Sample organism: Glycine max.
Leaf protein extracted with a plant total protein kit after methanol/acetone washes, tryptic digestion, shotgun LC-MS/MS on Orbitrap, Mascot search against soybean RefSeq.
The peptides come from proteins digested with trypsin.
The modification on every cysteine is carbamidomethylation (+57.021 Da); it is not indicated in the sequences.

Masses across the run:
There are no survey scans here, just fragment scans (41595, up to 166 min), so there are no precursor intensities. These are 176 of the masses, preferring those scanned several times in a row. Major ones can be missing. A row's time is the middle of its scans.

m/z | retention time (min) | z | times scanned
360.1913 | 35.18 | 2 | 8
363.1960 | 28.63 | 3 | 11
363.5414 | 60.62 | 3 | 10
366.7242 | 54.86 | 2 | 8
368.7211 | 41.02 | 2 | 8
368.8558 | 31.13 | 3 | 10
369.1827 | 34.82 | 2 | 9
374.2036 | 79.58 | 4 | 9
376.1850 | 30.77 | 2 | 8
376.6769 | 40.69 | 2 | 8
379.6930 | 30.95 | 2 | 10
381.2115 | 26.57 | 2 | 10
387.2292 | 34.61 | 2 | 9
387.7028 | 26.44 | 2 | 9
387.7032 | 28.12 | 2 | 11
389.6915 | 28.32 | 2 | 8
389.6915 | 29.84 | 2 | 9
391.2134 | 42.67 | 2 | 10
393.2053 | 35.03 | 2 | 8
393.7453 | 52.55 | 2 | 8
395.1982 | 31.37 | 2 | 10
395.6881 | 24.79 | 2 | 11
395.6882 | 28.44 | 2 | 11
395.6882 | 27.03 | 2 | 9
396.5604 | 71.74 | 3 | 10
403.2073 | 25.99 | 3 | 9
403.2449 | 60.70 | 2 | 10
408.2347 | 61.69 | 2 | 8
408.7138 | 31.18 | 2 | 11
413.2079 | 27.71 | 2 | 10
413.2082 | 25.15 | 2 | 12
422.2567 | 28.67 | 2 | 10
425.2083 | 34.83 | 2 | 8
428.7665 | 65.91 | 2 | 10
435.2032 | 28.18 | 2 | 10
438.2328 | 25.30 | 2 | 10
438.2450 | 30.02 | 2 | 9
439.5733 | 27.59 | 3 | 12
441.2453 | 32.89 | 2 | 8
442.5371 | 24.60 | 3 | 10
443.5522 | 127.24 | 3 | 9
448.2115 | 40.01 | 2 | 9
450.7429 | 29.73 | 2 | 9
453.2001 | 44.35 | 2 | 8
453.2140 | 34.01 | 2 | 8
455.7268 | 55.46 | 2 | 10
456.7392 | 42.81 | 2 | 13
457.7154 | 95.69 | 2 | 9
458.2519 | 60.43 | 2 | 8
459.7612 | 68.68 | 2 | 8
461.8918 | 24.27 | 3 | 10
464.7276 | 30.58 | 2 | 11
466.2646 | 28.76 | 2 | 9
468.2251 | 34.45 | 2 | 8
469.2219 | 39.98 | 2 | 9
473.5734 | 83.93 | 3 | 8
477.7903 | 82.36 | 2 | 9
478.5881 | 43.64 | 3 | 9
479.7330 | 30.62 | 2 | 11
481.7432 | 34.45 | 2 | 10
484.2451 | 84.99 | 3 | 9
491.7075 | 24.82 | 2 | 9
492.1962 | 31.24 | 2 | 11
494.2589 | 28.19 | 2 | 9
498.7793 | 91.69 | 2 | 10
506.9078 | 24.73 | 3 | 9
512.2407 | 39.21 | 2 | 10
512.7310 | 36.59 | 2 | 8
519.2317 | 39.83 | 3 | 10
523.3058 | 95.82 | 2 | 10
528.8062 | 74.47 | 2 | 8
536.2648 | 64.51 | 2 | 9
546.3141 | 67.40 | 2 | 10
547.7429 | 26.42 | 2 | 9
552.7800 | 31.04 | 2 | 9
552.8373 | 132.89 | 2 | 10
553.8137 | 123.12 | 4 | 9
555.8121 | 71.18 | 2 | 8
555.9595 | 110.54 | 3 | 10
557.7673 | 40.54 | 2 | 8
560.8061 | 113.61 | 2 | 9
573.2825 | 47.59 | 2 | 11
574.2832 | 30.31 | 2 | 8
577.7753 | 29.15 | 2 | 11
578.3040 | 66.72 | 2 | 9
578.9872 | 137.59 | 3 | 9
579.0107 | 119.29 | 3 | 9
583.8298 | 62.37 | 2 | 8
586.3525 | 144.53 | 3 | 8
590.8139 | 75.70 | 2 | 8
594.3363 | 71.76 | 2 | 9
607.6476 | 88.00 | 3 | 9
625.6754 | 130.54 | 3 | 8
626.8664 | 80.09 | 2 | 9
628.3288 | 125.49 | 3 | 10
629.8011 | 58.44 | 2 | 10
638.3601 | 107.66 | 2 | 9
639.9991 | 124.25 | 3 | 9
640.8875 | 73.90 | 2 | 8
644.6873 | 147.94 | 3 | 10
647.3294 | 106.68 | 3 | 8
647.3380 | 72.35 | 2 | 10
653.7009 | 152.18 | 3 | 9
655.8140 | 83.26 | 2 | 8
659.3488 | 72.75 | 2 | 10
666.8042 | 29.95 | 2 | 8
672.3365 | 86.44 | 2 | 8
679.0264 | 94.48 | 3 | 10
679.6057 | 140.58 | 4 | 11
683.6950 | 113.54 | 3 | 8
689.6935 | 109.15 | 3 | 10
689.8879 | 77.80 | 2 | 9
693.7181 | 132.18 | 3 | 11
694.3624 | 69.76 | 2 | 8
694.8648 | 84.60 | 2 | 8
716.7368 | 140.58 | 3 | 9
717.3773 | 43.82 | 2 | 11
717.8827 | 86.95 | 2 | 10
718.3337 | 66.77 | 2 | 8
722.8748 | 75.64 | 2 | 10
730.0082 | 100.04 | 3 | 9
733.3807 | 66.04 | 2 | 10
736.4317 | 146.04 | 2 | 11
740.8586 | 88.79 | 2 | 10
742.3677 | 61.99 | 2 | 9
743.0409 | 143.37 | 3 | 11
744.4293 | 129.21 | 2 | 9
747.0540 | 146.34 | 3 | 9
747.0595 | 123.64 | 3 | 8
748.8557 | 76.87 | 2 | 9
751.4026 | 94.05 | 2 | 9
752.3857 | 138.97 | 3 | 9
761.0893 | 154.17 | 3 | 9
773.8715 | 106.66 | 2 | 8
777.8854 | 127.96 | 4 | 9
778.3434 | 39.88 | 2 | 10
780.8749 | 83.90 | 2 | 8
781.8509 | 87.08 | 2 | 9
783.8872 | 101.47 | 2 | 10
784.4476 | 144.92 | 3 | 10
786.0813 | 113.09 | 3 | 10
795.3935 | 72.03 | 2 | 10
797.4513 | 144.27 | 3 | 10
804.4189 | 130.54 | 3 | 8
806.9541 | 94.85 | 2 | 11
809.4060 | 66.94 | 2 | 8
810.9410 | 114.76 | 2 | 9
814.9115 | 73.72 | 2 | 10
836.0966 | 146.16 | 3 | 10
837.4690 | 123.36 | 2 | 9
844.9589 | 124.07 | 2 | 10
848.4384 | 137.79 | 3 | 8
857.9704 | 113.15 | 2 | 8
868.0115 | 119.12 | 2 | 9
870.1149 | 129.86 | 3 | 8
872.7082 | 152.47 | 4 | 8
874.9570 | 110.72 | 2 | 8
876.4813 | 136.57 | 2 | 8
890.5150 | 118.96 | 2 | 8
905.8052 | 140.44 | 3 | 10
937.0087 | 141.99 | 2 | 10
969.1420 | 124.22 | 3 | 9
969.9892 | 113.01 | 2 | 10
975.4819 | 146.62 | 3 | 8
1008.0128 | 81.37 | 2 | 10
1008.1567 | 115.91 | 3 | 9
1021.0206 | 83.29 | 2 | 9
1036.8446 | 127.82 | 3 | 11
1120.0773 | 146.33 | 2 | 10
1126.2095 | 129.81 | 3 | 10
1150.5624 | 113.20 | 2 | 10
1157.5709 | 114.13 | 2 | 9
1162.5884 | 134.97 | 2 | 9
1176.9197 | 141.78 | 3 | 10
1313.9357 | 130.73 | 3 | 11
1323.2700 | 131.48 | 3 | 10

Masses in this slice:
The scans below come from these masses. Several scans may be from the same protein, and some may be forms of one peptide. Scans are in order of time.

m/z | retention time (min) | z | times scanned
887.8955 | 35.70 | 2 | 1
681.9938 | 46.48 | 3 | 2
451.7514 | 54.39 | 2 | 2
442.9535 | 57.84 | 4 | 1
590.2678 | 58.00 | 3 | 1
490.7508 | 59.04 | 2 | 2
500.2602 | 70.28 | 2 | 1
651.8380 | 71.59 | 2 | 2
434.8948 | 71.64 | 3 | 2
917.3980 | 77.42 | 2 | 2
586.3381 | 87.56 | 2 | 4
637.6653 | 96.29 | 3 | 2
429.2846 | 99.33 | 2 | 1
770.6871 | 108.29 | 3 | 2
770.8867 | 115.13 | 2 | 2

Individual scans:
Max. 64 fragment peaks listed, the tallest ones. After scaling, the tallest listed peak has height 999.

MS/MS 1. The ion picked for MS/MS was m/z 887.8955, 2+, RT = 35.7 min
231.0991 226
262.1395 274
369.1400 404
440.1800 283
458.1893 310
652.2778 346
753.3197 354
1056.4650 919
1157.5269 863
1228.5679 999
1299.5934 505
Candidate: ETSSAAATTTTTTSSDDK [90%]
What each peak is: 262.1395 y2+, 652.2778 y6+, 753.3197 y7+, 1056.4650 y10+, 1157.5269 y11+, 1228.5679 y12+, 1299.5934 y13+, 231.0991 b2+, 458.1893 b5-H2O+

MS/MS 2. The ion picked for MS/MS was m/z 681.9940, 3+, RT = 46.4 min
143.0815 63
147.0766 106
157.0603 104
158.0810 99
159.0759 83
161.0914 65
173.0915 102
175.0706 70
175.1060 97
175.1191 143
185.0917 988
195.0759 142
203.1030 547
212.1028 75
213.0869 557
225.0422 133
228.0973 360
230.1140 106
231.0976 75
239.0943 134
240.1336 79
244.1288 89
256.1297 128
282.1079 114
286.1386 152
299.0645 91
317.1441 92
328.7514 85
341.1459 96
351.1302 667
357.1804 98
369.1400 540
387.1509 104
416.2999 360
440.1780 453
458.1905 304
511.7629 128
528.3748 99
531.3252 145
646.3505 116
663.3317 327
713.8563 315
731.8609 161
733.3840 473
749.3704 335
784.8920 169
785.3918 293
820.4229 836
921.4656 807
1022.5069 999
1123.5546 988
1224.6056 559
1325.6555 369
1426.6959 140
Against scan 1, the neutral mass is about 269.18 Da heavier. Recurring here: that scan's b2+. Shifted by that mass: scan 1's y2+ to 531.3252 (y4+ here), y6+ to 921.4656 (y8+ here), y7+ to 1022.5069 (y9+ here), y10+ to 1325.6555 (y12+ here), y11+ to 1426.6959 (y13+ here).
Candidate: ETSSAAATTTTTTSSDDKIR [99%]
What each peak is: 175.1191 y1+, 416.2999 y3+, 531.3252 y4+, 646.3505 y5+, 733.3840 y6+, 820.4229 y7+, 921.4656 y8+, 1022.5069 y9+, 511.7629 y9++, 1123.5546 y10+, 1224.6056 y11+, 1325.6555 y12+, 663.3317 y12++, 1426.6959 y13+, 713.8563 y13++, 749.3704 y14++, 784.8920 y15++, 231.0976 b2+, 213.0869 b2-H2O+, 387.1509 b4-H2O+, 458.1905 b5-H2O+, 203.1030 a2+, 143.0815 internal AA, 147.0766 internal SS-CO, 157.0603 internal SS-H2O, 159.0759 internal SA, 173.0915 internal AT, 175.0706 internal SS, 212.1028 internal SAA-H2O, 230.1140 internal SAA, 244.1288 internal DK, 317.1441 internal SSAA, 785.3918 y15++ M+1

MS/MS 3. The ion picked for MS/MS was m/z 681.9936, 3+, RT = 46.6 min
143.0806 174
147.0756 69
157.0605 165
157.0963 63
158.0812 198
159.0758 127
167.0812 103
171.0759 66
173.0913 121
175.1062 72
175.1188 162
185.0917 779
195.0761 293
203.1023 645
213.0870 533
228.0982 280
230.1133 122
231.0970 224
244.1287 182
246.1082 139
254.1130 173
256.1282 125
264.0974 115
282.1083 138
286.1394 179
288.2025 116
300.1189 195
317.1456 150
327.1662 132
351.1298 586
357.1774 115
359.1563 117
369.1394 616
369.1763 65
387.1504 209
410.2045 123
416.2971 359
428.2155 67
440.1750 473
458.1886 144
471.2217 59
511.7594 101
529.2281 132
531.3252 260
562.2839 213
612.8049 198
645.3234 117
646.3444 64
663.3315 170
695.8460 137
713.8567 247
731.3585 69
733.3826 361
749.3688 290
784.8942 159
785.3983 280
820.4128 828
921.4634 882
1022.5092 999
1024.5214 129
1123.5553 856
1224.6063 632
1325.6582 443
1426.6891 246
Same precursor as scan 2 and at about the same time. The peaks in common include that scan's y10+, y11+, y12+, y12++, y13+, y13++, y14++ and y15++.
Candidate: ETSSAAATTTTTTSSDDKIR [99%]
What each peak is: 175.1188 y1+, 288.2025 y2+, 416.2971 y3+, 531.3252 y4+, 646.3444 y5+, 733.3826 y6+, 820.4128 y7+, 921.4634 y8+, 1022.5092 y9+, 511.7594 y9++, 1123.5553 y10+, 562.2839 y10++, 1224.6063 y11+, 612.8049 y11++, 1325.6582 y12+, 663.3315 y12++, 1426.6891 y13+, 713.8567 y13++, 749.3688 y14++, 784.8942 y15++, 231.0970 b2+, 213.0870 b2-H2O+, 300.1189 b3-H2O+, 387.1504 b4-H2O+, 458.1886 b5-H2O+, 529.2281 b6-H2O+, 203.1023 a2+, 143.0806 internal AA, 159.0758 internal SA, 173.0913 internal AT, 228.0982 internal SSA-H2O, 230.1133 internal SAA, 244.1287 internal DK, 246.1082 internal SSA, 317.1456 internal SSAA, 359.1563 internal DDK, 785.3983 y15++ M+1

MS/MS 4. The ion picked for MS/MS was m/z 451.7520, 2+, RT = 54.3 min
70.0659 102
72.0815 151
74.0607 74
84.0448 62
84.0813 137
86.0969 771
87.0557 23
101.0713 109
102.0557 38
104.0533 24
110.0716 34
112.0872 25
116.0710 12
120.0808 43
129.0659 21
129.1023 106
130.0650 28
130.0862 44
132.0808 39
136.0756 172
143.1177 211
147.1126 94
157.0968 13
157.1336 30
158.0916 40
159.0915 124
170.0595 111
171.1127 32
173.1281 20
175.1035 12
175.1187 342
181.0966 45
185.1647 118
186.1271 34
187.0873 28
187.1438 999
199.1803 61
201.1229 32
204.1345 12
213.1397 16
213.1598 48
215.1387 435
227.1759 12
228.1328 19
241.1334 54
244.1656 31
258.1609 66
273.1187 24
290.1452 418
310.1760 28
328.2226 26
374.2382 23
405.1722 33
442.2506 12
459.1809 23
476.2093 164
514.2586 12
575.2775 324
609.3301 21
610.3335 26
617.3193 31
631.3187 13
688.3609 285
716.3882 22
Candidate: TLIVADDR [99%]
What each peak is: 175.1187 y1+, 290.1452 y2+, 405.1722 y3+, 476.2093 y4+, 575.2775 y5+, 688.3609 y6+, 215.1387 b2+, 328.2226 b3+, 158.0916 y1-NH3+, 273.1187 y2-NH3+, 459.1809 y4-NH3+, 74.0607 a1+, 187.1438 a2+, 143.1177 internal VA-CO, 171.1127 internal VA, 185.1647 internal IV-CO, 199.1803 internal LI-CO, 213.1598 internal IV, 227.1759 internal LI, 72.0815 imm V, 86.0969 imm L/I, 112.0872 imm R-NH3

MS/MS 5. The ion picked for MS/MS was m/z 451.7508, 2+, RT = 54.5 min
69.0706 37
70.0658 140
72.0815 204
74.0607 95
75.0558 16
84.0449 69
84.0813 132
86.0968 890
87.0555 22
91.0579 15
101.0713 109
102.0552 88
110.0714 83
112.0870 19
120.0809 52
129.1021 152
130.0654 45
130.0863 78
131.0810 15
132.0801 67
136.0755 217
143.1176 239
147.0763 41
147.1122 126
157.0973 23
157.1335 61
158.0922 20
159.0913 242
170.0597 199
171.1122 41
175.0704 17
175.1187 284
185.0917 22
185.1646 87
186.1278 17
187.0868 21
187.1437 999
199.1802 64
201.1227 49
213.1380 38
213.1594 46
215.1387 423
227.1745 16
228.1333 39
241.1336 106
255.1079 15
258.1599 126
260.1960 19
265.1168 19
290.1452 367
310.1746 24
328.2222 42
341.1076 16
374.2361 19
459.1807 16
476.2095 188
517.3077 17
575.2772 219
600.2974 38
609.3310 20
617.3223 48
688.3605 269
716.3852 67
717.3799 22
The same precursor as scan 4 and at about the same time. The peaks in common include scan 4's b2+, b3+, y1+, y2+, y4+, y5+ and y6+.
Candidate: TLIVADDR [99%]
What each peak is: 175.1187 y1+, 290.1452 y2+, 476.2095 y4+, 575.2772 y5+, 688.3605 y6+, 215.1387 b2+, 328.2222 b3+, 158.0922 y1-NH3+, 459.1807 y4-NH3+, 74.0607 a1+, 187.1437 a2+, 143.1176 internal VA-CO, 171.1122 internal VA, 185.1646 internal IV-CO, 199.1802 internal LI-CO, 213.1594 internal IV, 227.1745 internal LI, 72.0815 imm V, 86.0968 imm L/I, 112.0870 imm R-NH3

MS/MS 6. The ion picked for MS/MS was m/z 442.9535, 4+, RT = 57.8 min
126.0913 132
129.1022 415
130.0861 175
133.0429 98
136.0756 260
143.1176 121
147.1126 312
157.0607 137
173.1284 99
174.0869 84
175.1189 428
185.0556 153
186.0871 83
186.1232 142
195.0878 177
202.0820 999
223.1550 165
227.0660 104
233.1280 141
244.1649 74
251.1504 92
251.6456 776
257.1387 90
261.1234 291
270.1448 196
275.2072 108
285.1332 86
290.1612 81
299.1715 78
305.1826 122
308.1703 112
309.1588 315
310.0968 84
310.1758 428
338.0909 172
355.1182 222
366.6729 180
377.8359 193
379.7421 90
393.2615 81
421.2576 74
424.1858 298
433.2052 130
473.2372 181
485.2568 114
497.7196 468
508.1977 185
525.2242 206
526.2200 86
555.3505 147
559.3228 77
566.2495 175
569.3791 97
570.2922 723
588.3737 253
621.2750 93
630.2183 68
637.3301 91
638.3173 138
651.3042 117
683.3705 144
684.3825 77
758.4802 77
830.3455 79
Candidate: CGHIGIHFDDDGNRR [99%]
What each peak is: 175.1189 y1+, 251.6456 y4++, 309.1588 y5++, 366.6729 y6++, 424.1858 y7++, 497.7196 y8++, 566.2495 y9++, 377.8359 y9+++, 651.3042 y11++, 355.1182 b3+, 525.2242 b5+, 485.2568 y4-NH3+, 830.3455 y7-NH3+, 133.0429 a1+, 308.1703 internal GHI, 421.2576 internal HIGI

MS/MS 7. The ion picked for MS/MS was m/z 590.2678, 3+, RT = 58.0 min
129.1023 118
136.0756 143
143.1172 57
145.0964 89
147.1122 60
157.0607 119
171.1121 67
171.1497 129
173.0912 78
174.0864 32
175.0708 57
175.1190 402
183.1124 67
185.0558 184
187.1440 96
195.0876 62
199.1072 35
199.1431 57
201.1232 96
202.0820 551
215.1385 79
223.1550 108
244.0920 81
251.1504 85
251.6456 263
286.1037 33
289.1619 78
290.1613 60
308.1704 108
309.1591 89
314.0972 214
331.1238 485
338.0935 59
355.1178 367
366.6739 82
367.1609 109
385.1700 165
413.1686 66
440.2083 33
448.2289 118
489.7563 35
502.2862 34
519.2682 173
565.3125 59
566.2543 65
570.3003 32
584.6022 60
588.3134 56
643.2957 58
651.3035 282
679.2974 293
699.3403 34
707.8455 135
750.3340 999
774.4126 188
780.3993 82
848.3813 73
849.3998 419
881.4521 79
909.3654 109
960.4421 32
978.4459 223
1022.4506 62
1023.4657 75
The same neutral mass as scan 6, in a different charge state and at about the same time. Shared peaks include that scan's b3+, y1+, y4++, y5++, y6++, y9++ and y11++.
Candidate: CGHIGIHFDDDGNRR [99%]
What each peak is: 175.1190 y1+, 502.2862 y4+, 251.6456 y4++, 309.1591 y5++, 366.6739 y6++, 566.2543 y9++, 651.3035 y11++, 707.8455 y12++, 355.1178 b3+, 699.3403 y12-NH3++, 584.6022 precursor-NH3+++, 308.1704 internal GHI

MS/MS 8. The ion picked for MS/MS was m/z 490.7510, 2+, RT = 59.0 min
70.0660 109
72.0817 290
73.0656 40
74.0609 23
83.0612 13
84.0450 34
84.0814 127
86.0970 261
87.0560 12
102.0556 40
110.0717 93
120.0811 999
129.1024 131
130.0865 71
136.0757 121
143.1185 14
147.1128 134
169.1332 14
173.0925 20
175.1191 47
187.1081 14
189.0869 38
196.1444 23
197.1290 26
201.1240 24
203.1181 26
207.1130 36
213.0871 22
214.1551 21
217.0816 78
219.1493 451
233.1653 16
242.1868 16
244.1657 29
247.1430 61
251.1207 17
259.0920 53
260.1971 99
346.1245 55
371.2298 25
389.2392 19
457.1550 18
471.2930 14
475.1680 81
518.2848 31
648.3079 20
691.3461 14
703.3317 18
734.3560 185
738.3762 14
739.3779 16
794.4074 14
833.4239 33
Candidate: FVSEEELK [99%]
What each peak is: 147.1128 y1+, 260.1971 y2+, 389.2392 y3+, 518.2848 y4+, 734.3560 y6+, 833.4239 y7+, 247.1430 b2+, 129.1024 y1-H2O+, 130.0865 y1-NH3+, 242.1868 y2-H2O+, 371.2298 y3-H2O+, 219.1493 a2+, 187.1081 internal VS, 189.0869 internal SE-CO, 217.0816 internal SE, 259.0920 internal EE, 346.1245 internal SEE, 475.1680 internal SEEE, 72.0817 imm V, 84.0450 imm E-H2O, 84.0814 imm K-NH3, 86.0970 imm L/I, 102.0556 imm E, 120.0811 imm F

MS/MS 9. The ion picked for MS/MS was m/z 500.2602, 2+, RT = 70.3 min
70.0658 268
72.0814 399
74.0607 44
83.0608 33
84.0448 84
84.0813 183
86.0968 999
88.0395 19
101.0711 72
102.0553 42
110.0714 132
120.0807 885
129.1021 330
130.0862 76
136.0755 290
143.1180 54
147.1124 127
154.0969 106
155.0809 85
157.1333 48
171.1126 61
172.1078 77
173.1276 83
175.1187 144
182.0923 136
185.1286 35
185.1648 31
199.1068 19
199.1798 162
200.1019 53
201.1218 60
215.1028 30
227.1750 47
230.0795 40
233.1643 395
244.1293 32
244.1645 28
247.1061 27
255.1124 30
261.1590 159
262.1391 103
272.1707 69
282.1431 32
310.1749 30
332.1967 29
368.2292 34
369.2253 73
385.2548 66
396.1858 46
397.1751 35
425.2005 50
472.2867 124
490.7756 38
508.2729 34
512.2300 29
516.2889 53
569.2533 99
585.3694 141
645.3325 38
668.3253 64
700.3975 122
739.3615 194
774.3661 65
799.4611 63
Candidate: FLAVGSYDK [99%]
What each peak is: 147.1124 y1+, 262.1391 y2+, 425.2005 y3+, 512.2300 y4+, 569.2533 y5+, 668.3253 y6+, 739.3615 y7+, 261.1590 b2+, 332.1967 b3+, 129.1021 y1-H2O+, 130.0862 y1-NH3+, 244.1293 y2-H2O+, 233.1643 a2+, 143.1180 internal AV-CO, 157.1333 internal LA-CO, 171.1126 internal AV, 185.1286 internal LA, 72.0814 imm V, 84.0813 imm K-NH3, 86.0968 imm L/I, 88.0395 imm D, 120.0807 imm F, 136.0755 imm Y
Likely also present: QAVDISPLR (2+, m/z 499.78): 175.1187 y1+, 200.1019 b2+, 385.2548 y3+, 472.2867 y4+, 585.3694 y5+, 700.3975 y6+, 799.4611 y7+

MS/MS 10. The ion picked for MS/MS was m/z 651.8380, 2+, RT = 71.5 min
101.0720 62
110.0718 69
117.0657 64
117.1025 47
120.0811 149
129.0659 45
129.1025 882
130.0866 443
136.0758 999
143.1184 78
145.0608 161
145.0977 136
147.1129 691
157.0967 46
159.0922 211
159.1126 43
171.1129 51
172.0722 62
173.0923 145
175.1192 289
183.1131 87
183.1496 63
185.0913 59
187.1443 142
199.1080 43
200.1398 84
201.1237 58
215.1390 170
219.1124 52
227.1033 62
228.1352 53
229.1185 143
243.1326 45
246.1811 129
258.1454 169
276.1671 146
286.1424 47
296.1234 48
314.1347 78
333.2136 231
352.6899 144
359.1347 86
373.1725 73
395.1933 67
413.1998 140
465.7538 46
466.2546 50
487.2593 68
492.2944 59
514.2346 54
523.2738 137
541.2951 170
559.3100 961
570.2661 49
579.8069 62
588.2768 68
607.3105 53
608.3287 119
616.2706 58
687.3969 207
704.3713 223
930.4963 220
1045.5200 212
Candidate: SGLDGWKPESVK [99%]
What each peak is: 147.1129 y1+, 246.1811 y2+, 333.2136 y3+, 559.3100 y5+, 687.3969 y6+, 930.4963 y8+, 465.7538 y8++, 1045.5200 y9+, 523.2738 y9++, 579.8069 y10++, 608.3287 y11++, 145.0608 b2+, 258.1454 b3+, 373.1725 b4+, 616.2706 b6+, 129.1025 y1-H2O+, 130.0866 y1-NH3+, 541.2951 y5-H2O+, 570.2661 b11-NH3++, 117.0657 a2+, 588.2768 a6+, 143.1184 internal GL-CO, 171.1129 internal GL, 199.1080 internal PE-CO, 201.1237 internal LD-CO, 227.1033 internal PE, 229.1185 internal LD, 286.1424 internal GLD, 296.1234 internal PES-H2O, 314.1347 internal PES, 359.1347 internal DGW, 413.1998 internal PESV, 159.0922 imm W, 466.2546 y8++ M+1

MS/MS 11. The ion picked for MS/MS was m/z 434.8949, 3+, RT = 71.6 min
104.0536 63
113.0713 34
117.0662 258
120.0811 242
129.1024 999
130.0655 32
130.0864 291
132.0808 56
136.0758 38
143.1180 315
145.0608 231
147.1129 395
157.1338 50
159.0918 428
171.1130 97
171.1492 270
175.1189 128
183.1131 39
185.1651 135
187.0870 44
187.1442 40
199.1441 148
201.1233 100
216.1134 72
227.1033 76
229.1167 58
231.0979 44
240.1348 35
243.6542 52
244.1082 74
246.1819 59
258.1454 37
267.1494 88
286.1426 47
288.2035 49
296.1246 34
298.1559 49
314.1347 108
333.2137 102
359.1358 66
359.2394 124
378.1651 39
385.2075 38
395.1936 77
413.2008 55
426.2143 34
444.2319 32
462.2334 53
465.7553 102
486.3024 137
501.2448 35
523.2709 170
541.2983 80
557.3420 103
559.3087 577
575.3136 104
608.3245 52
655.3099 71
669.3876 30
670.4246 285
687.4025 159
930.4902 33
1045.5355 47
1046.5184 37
The same neutral mass as scan 10, at another charge and at about the same time. Shared peaks include scan 10's y2+, y3+, y5+, y6+, y8++, y9+, y9++ and y11++.
Candidate: SGLDGWKPESVK [99%]
What each peak is: 147.1129 y1+, 246.1819 y2+, 333.2137 y3+, 559.3087 y5+, 687.4025 y6+, 465.7553 y8++, 1045.5355 y9+, 523.2709 y9++, 608.3245 y11++, 145.0608 b2+, 258.1454 b3+, 129.1024 y1-H2O+, 130.0864 y1-NH3+, 541.2983 y5-H2O+, 669.3876 y6-H2O+, 240.1348 b3-H2O+, 117.0662 a2+, 286.1426 internal GLD, 296.1246 internal PES-H2O, 314.1347 internal PES, 359.1358 internal DGW, 413.2008 internal PESV, 159.0918 imm W

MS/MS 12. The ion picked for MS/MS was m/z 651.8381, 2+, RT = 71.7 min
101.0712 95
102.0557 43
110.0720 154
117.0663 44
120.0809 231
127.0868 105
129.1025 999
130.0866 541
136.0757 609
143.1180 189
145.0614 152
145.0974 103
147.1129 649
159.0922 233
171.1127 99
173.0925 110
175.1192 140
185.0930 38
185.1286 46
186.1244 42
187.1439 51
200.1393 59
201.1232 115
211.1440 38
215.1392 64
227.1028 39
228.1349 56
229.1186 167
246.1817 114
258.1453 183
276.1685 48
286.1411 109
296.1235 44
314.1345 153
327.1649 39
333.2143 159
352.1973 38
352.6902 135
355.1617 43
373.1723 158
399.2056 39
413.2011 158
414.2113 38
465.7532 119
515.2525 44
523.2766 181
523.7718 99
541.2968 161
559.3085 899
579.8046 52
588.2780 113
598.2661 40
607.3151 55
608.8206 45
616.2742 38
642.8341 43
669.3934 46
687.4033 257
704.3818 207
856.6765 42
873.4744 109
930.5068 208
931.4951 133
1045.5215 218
The same precursor as scan 10 and at about the same time. Shared peaks include that scan's y2+, y3+, y5+, y6+, y8+, y8++, y9+ and y9++.
Candidate: SGLDGWKPESVK [99%]
What each peak is: 147.1129 y1+, 246.1817 y2+, 333.2143 y3+, 559.3085 y5+, 687.4033 y6+, 873.4744 y7+, 930.5068 y8+, 465.7532 y8++, 1045.5215 y9+, 523.2766 y9++, 145.0614 b2+, 258.1453 b3+, 373.1723 b4+, 616.2742 b6+, 129.1025 y1-H2O+, 130.0866 y1-NH3+, 541.2968 y5-H2O+, 669.3934 y6-H2O+, 355.1617 b4-H2O+, 598.2661 b6-H2O+, 117.0663 a2+, 588.2780 a6+, 642.8341 precursor-H2O++, 143.1180 internal GL-CO, 171.1127 internal GL, 201.1232 internal LD-CO, 227.1028 internal PE, 229.1186 internal LD, 286.1411 internal GLD, 296.1235 internal PES-H2O, 314.1345 internal PES, 413.2011 internal PESV, 102.0557 imm E, 159.0922 imm W

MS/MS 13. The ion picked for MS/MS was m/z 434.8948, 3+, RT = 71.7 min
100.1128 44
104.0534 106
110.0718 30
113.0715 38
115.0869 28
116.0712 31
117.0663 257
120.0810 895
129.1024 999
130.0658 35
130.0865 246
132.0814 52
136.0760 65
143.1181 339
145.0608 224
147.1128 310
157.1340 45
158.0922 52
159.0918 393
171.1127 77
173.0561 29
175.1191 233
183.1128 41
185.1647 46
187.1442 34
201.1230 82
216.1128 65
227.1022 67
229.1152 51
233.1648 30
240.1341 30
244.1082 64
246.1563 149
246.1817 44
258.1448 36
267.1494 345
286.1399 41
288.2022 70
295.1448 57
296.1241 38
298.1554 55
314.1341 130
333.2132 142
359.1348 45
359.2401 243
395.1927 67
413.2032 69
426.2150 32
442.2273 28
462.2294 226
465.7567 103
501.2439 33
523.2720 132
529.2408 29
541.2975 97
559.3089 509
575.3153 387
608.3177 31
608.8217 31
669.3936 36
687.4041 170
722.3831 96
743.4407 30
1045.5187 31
Same precursor as scan 11 and at about the same time. Shared peaks include that scan's y1+, y2+, y3+, y5+, y6+, y8++, y9++ and y11++.
Candidate: SGLDGWKPESVK [99%]
What each peak is: 147.1128 y1+, 246.1817 y2+, 333.2132 y3+, 559.3089 y5+, 687.4041 y6+, 465.7567 y8++, 523.2720 y9++, 608.3177 y11++, 145.0608 b2+, 258.1448 b3+, 129.1024 y1-H2O+, 130.0865 y1-NH3+, 541.2975 y5-H2O+, 669.3936 y6-H2O+, 240.1341 b3-H2O+, 117.0663 a2+, 286.1399 internal GLD, 296.1241 internal PES-H2O, 314.1341 internal PES, 359.1348 internal DGW, 413.2032 internal PESV, 442.2273 internal KPES, 159.0918 imm W, 608.8217 y11++ M+1

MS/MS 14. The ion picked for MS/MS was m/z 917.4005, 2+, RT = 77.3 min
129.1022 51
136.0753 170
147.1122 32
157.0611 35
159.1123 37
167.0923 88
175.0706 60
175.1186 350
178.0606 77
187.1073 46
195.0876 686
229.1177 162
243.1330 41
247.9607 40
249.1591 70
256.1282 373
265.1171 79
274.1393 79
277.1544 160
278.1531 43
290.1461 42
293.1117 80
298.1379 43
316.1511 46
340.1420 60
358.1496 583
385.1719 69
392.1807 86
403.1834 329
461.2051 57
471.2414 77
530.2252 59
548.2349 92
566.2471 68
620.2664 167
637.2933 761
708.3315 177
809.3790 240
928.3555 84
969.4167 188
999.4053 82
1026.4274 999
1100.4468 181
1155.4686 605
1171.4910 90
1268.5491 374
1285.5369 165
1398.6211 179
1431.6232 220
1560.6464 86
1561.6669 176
Candidate: SSVEYLEGCTAPSYDR [99%]
What each peak is: 175.1186 y1+, 290.1461 y2+, 637.2933 y5+, 708.3315 y6+, 809.3790 y7+, 969.4167 y8+, 1026.4274 y9+, 1155.4686 y10+, 1268.5491 y11+, 1431.6232 y12+, 1560.6464 y13+, 175.0706 b2+, 274.1393 b3+, 403.1834 b4+, 566.2471 b5+, 620.2664 y5-NH3+, 157.0611 b2-H2O+, 256.1282 b3-H2O+, 385.1719 b4-H2O+, 548.2349 b5-H2O+, 159.1123 internal SV-CO, 187.1073 internal SV, 229.1177 internal VE, 243.1330 internal LE, 249.1591 internal YL-CO, 265.1171 internal EY-CO, 277.1544 internal YL, 293.1117 internal EY, 298.1379 internal SVE-H2O, 316.1511 internal SVE, 392.1807 internal VEY, 136.0753 imm Y

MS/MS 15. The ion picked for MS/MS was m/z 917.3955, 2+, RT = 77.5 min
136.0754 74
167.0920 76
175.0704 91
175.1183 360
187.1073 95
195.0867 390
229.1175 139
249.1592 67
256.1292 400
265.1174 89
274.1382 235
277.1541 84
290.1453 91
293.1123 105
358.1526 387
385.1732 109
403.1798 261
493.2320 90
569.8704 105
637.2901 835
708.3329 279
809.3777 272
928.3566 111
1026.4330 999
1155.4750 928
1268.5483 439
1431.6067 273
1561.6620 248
Same precursor as scan 14 and at about the same time. Shared peaks include that scan's y2+, y5+, y6+, y7+, y9+, y10+, y11+ and y12+.
Candidate: SSVEYLEGCTAPSYDR [90%]
What each peak is: 175.1183 y1+, 290.1453 y2+, 637.2901 y5+, 708.3329 y6+, 809.3777 y7+, 1026.4330 y9+, 1155.4750 y10+, 1268.5483 y11+, 1431.6067 y12+, 175.0704 b2+, 274.1382 b3+, 403.1798 b4+, 256.1292 b3-H2O+, 385.1732 b4-H2O+, 187.1073 internal SV, 229.1175 internal VE, 249.1592 internal YL-CO, 265.1174 internal EY-CO, 277.1541 internal YL, 293.1123 internal EY, 136.0754 imm Y

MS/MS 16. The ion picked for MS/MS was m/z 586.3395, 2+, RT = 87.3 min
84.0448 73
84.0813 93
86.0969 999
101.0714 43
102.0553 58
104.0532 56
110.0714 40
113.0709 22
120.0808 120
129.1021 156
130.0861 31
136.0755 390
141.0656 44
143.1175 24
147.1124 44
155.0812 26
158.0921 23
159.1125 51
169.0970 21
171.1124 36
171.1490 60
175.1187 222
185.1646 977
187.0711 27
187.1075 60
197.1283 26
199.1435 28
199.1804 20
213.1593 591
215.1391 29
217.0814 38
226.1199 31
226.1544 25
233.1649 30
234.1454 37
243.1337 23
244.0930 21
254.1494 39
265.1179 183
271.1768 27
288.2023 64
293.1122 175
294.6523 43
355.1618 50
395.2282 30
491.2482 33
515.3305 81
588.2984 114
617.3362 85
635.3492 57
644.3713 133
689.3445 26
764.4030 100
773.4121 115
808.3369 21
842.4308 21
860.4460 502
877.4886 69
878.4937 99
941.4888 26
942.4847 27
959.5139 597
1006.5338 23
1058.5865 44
Candidate: LVVSEENILR [99%]
What each peak is: 175.1187 y1+, 288.2023 y2+, 515.3305 y4+, 644.3713 y5+, 773.4121 y6+, 860.4460 y7+, 959.5139 y8+, 1058.5865 y9+, 213.1593 b2+, 158.0921 y1-NH3+, 271.1768 y2-NH3+, 842.4308 y7-H2O+, 942.4847 y8-NH3+, 185.1646 a2+, 159.1125 internal VS-CO, 169.0970 internal VS-H2O, 171.1490 internal VV-CO, 187.1075 internal VS, 199.1435 internal VV, 217.0814 internal SE, 244.0930 internal EN, 84.0448 imm E-H2O, 86.0969 imm L/I, 102.0553 imm E
Likely also present: YEIFSQNLR (2+, m/z 585.30): 293.1122 b2+, 617.3362 y5+, 764.4030 y6+, 877.4886 y7+, 1006.5338 y8+

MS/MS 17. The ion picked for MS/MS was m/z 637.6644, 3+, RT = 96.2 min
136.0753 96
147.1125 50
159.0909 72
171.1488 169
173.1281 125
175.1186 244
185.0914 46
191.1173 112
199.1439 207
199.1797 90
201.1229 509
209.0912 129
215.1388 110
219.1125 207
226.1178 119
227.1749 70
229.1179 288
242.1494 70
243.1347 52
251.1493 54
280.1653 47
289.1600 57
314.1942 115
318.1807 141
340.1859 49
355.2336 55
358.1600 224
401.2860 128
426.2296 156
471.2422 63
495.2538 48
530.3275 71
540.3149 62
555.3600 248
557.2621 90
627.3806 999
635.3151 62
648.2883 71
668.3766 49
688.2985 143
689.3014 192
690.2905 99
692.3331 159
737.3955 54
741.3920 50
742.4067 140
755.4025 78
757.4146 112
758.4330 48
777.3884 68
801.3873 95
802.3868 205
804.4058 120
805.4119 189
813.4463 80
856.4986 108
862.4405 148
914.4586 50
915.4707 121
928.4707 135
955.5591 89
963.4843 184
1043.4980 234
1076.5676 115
Candidate: NKPSLQSLDDADPELLR [99%]
What each peak is: 175.1186 y1+, 401.2860 y3+, 530.3275 y4+, 627.3806 y5+, 314.1942 y5++, 742.4067 y6+, 813.4463 y7+, 928.4707 y8+, 1043.4980 y9+, 540.3149 b5+, 668.3766 b6+, 755.4025 b7+, 777.3884 y14-H2O++, 226.1178 b2-NH3+, 737.3955 b7-H2O+, 426.2296 b8-NH3++, 340.1859 internal PEL
Likely also present: DLELLMMHNR (2+, m/z 636.31): 229.1179 b2+, 289.1600 y2+, 358.1600 b3+, 471.2422 b4+, 557.2621 y4+, 688.2985 y5+, 801.3873 y6+

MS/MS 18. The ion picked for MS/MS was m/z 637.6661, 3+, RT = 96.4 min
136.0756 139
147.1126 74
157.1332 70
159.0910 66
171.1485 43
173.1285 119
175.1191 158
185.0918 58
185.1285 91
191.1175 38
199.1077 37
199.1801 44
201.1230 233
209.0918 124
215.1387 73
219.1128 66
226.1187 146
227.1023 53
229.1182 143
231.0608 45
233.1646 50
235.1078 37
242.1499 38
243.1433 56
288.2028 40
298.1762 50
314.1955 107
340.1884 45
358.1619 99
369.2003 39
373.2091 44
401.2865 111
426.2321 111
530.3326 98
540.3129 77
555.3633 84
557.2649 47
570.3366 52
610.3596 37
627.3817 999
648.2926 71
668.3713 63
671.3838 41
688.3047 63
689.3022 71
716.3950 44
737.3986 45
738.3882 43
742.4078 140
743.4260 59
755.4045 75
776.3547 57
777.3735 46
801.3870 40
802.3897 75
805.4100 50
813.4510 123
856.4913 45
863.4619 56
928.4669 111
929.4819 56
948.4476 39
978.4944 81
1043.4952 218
Same precursor as scan 17 and at about the same time. Shared peaks include scan 17's y3+, y4+, y5+, y5++, y6+, y7+, y8+ and y9+.
Candidate: NKPSLQSLDDADPELLR [99%]
What each peak is: 175.1191 y1+, 288.2028 y2+, 401.2865 y3+, 530.3326 y4+, 627.3817 y5+, 314.1955 y5++, 742.4078 y6+, 813.4510 y7+, 928.4669 y8+, 1043.4952 y9+, 243.1433 b2+, 540.3129 b5+, 668.3713 b6+, 755.4045 b7+, 610.3596 y5-NH3+, 226.1187 b2-NH3+, 737.3986 b7-H2O+, 369.2003 b7-H2O++, 426.2321 b8-NH3++, 173.1285 internal SL-CO, 185.0918 internal PS, 199.1077 internal PE-CO, 201.1230 internal SL, 209.0918 internal PE-H2O, 227.1023 internal PE, 229.1182 internal LD, 231.0608 internal DD, 242.1499 internal LQ, 298.1762 internal PSL, 340.1884 internal PEL

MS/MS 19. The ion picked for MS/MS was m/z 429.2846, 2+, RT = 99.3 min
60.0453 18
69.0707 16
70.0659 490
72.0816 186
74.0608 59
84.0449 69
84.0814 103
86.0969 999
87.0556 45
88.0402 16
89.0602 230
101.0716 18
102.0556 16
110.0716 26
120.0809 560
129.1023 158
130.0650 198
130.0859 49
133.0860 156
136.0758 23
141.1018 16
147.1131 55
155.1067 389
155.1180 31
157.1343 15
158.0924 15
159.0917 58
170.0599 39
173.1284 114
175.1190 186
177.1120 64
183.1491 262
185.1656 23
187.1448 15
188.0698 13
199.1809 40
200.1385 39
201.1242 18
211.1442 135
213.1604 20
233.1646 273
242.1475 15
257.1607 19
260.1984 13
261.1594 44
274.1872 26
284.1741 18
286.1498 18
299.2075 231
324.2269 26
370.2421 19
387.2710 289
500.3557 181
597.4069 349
Candidate: LFPIIVR [90%] / IFPILVR [5%]
Mass alone cannot separate the I and L versions.
What each peak is (first sequence): 175.1190 y1+, 274.1872 y2+, 387.2710 y3+, 500.3557 y4+, 597.4069 y5+, 299.2075 y5++, 261.1594 b2+, 158.0924 y1-NH3+, 257.1607 y2-NH3+, 370.2421 y3-NH3+, 233.1646 a2+, 183.1491 internal PI-CO, 185.1656 internal IV-CO, 211.1442 internal PI, 213.1604 internal IV, 324.2269 internal PII, 70.0659 imm P, 72.0816 imm V, 86.0969 imm L/I, 120.0809 imm F

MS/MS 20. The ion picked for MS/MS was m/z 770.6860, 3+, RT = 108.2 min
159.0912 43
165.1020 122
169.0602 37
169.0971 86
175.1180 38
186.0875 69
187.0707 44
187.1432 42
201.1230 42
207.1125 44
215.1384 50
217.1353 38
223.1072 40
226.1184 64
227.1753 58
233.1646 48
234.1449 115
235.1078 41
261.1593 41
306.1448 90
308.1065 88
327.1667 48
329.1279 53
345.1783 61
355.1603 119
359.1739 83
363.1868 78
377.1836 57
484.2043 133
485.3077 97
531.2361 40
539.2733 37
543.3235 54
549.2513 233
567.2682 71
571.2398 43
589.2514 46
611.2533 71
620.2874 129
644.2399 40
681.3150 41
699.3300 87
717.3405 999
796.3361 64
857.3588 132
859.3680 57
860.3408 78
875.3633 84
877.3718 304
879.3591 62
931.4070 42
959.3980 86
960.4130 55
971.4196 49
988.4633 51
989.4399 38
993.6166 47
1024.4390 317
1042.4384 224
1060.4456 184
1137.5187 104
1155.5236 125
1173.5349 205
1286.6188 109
Candidate: ANPFHNDYTLLFCPAGEESK [99%]
What each peak is: 234.1449 y2+, 363.1868 y3+, 549.2513 y5+, 620.2874 y6+, 717.3405 y7+, 359.1739 y7++, 877.3718 y8+, 1024.4390 y9+, 1137.5187 y10+, 186.0875 b2+, 567.2682 b5+, 681.3150 b6+, 796.3361 b7+, 959.3980 b8+, 1060.4456 b9+, 1173.5349 b10+, 1286.6188 b11+, 345.1783 y3-H2O+, 531.2361 y5-H2O+, 699.3300 y7-H2O+, 859.3680 y8-H2O+, 860.3408 y8-NH3+, 169.0602 b2-NH3+, 1042.4384 b9-H2O+, 1155.5236 b10-H2O+, 539.2733 a5+, 931.4070 a8+, 169.0971 internal PA, 187.0707 internal GE, 187.1432 internal TL-CO, 215.1384 internal TL, 226.1184 internal PAG, 227.1753 internal LL, 233.1646 internal LF-CO, 261.1593 internal LF, 308.1065 internal FC, 329.1279 internal CPA, 355.1603 internal PAGE, 484.2043 internal PAGEE, 611.2533 internal PFHND

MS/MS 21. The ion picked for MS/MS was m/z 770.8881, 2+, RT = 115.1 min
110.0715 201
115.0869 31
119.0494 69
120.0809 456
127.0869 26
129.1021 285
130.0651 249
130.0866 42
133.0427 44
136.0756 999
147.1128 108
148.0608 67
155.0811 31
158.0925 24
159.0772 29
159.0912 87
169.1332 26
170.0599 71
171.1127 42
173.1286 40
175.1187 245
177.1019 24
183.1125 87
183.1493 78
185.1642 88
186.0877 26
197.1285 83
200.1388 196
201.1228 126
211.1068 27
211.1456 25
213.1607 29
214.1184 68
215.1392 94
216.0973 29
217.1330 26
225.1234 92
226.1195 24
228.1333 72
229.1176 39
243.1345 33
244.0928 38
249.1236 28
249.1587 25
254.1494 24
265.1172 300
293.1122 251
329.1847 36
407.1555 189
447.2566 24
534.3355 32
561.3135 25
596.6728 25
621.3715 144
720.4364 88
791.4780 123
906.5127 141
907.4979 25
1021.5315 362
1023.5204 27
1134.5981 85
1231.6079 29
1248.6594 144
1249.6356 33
Candidate: YENIDDAVSFLVR [99%]
What each peak is: 175.1187 y1+, 534.3355 y4+, 621.3715 y5+, 720.4364 y6+, 791.4780 y7+, 906.5127 y8+, 1021.5315 y9+, 1248.6594 y11+, 293.1122 b2+, 407.1555 b3+, 158.0925 y1-NH3+, 265.1172 a2+, 171.1127 internal AV, 185.1642 internal LV-CO, 200.1388 internal NI-CO, 201.1228 internal ID-CO, 213.1607 internal LV, 216.0973 internal EN-CO, 228.1333 internal NI, 229.1176 internal ID, 244.0928 internal EN, 447.2566 internal VSFL, 120.0809 imm F, 136.0756 imm Y

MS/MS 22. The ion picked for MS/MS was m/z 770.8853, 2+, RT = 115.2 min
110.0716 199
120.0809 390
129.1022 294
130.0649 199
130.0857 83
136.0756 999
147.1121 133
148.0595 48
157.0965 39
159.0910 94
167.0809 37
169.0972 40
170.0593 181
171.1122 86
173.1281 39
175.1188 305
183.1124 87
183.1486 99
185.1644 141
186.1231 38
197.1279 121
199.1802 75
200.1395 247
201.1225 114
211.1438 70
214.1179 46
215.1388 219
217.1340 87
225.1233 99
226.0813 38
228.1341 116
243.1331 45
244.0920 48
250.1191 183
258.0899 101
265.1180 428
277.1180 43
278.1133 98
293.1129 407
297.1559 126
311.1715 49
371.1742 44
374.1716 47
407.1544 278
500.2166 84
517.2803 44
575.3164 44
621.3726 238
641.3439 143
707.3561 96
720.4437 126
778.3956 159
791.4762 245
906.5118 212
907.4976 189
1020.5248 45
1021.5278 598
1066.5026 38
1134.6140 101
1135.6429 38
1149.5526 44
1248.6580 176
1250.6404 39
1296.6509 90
Same precursor as scan 21 and at about the same time. Shared peaks include scan 21's b3+, y1+, y5+, y6+, y7+, y8+, y9+ and y11+.
Candidate: YENIDDAVSFLVR [99%]
What each peak is: 175.1188 y1+, 621.3726 y5+, 720.4437 y6+, 791.4762 y7+, 906.5118 y8+, 1021.5278 y9+, 1134.6140 y10+, 1248.6580 y11+, 293.1129 b2+, 407.1544 b3+, 265.1180 a2+, 171.1122 internal AV, 200.1395 internal NI-CO, 226.0813 internal EN-H2O, 228.1341 internal NI, 244.0920 internal EN, 120.0809 imm F, 136.0756 imm Y

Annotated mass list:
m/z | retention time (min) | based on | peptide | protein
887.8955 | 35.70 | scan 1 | ETSSAAATTTTTTSSDDK | Uncharacterized protein (I1LZV0)
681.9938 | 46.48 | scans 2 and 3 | ETSSAAATTTTTTSSDDKIR | Uncharacterized protein (I1LZV0)
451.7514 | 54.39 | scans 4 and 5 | TLIVADDR | Uncharacterized protein (I1LZV0)
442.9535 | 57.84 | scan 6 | CGHIGIHFDDDGNRR | Uncharacterized protein (I1KYX0)
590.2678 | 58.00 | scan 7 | CGHIGIHFDDDGNRR | Uncharacterized protein (I1KYX0)
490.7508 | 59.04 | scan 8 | FVSEEELK | Chlororespiratory reduction 7 (K7MW87)
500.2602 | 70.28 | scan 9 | FLAVGSYDK | DNA damage-binding protein 1 (I1NJ61)
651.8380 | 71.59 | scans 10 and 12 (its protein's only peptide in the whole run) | SGLDGWKPESVK | Embryo-specific protein ATS3B (I1NGL9) (rests on one peptide)
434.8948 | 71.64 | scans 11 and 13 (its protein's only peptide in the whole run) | SGLDGWKPESVK | Embryo-specific protein ATS3B (I1NGL9) (rests on one peptide)
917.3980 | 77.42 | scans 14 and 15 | SSVEYLEGCTAPSYDR | Uncharacterized protein (I1LZV0)
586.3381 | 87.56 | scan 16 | LVVSEENILR | Uncharacterized protein (I1KYX0)
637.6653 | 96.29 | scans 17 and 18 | NKPSLQSLDDADPELLR | Uncharacterized protein (I1LZV0)
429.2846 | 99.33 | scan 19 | LFPIIVR | DNA damage-binding protein 1 (I1NJ61)
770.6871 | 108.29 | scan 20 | ANPFHNDYTLLFCPAGEESK | Uncharacterized protein (I1KYX0)
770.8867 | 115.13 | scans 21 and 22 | YENIDDAVSFLVR | Chlororespiratory reduction 7 (K7MW87)

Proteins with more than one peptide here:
- Scans 1, 2, 3, 4, 5, 14, 15, 17 and 18: 5 peptides of Uncharacterized protein (LOC100779950, I1LZV0). These scans cover residues 50-69, 154-170 and 286-309 of its 544 residues.
- Scans 6, 7, 16 and 20: 3 peptides of Uncharacterized protein (LOC100799817, I1KYX0). These scans cover residues 141-185 of its 213 residues.
- Scans 8, 21 and 22: 2 peptides of Chlororespiratory reduction 7 (LOC100801516, K7MW87). These scans cover residues 89-96 and 118-130 of its 152 residues.
- Scans 9 and 19: 2 peptides of DNA damage-binding protein 1 (LOC100800457, I1NJ61). These scans cover residues 601-609 and 696-702 of its 1214 residues.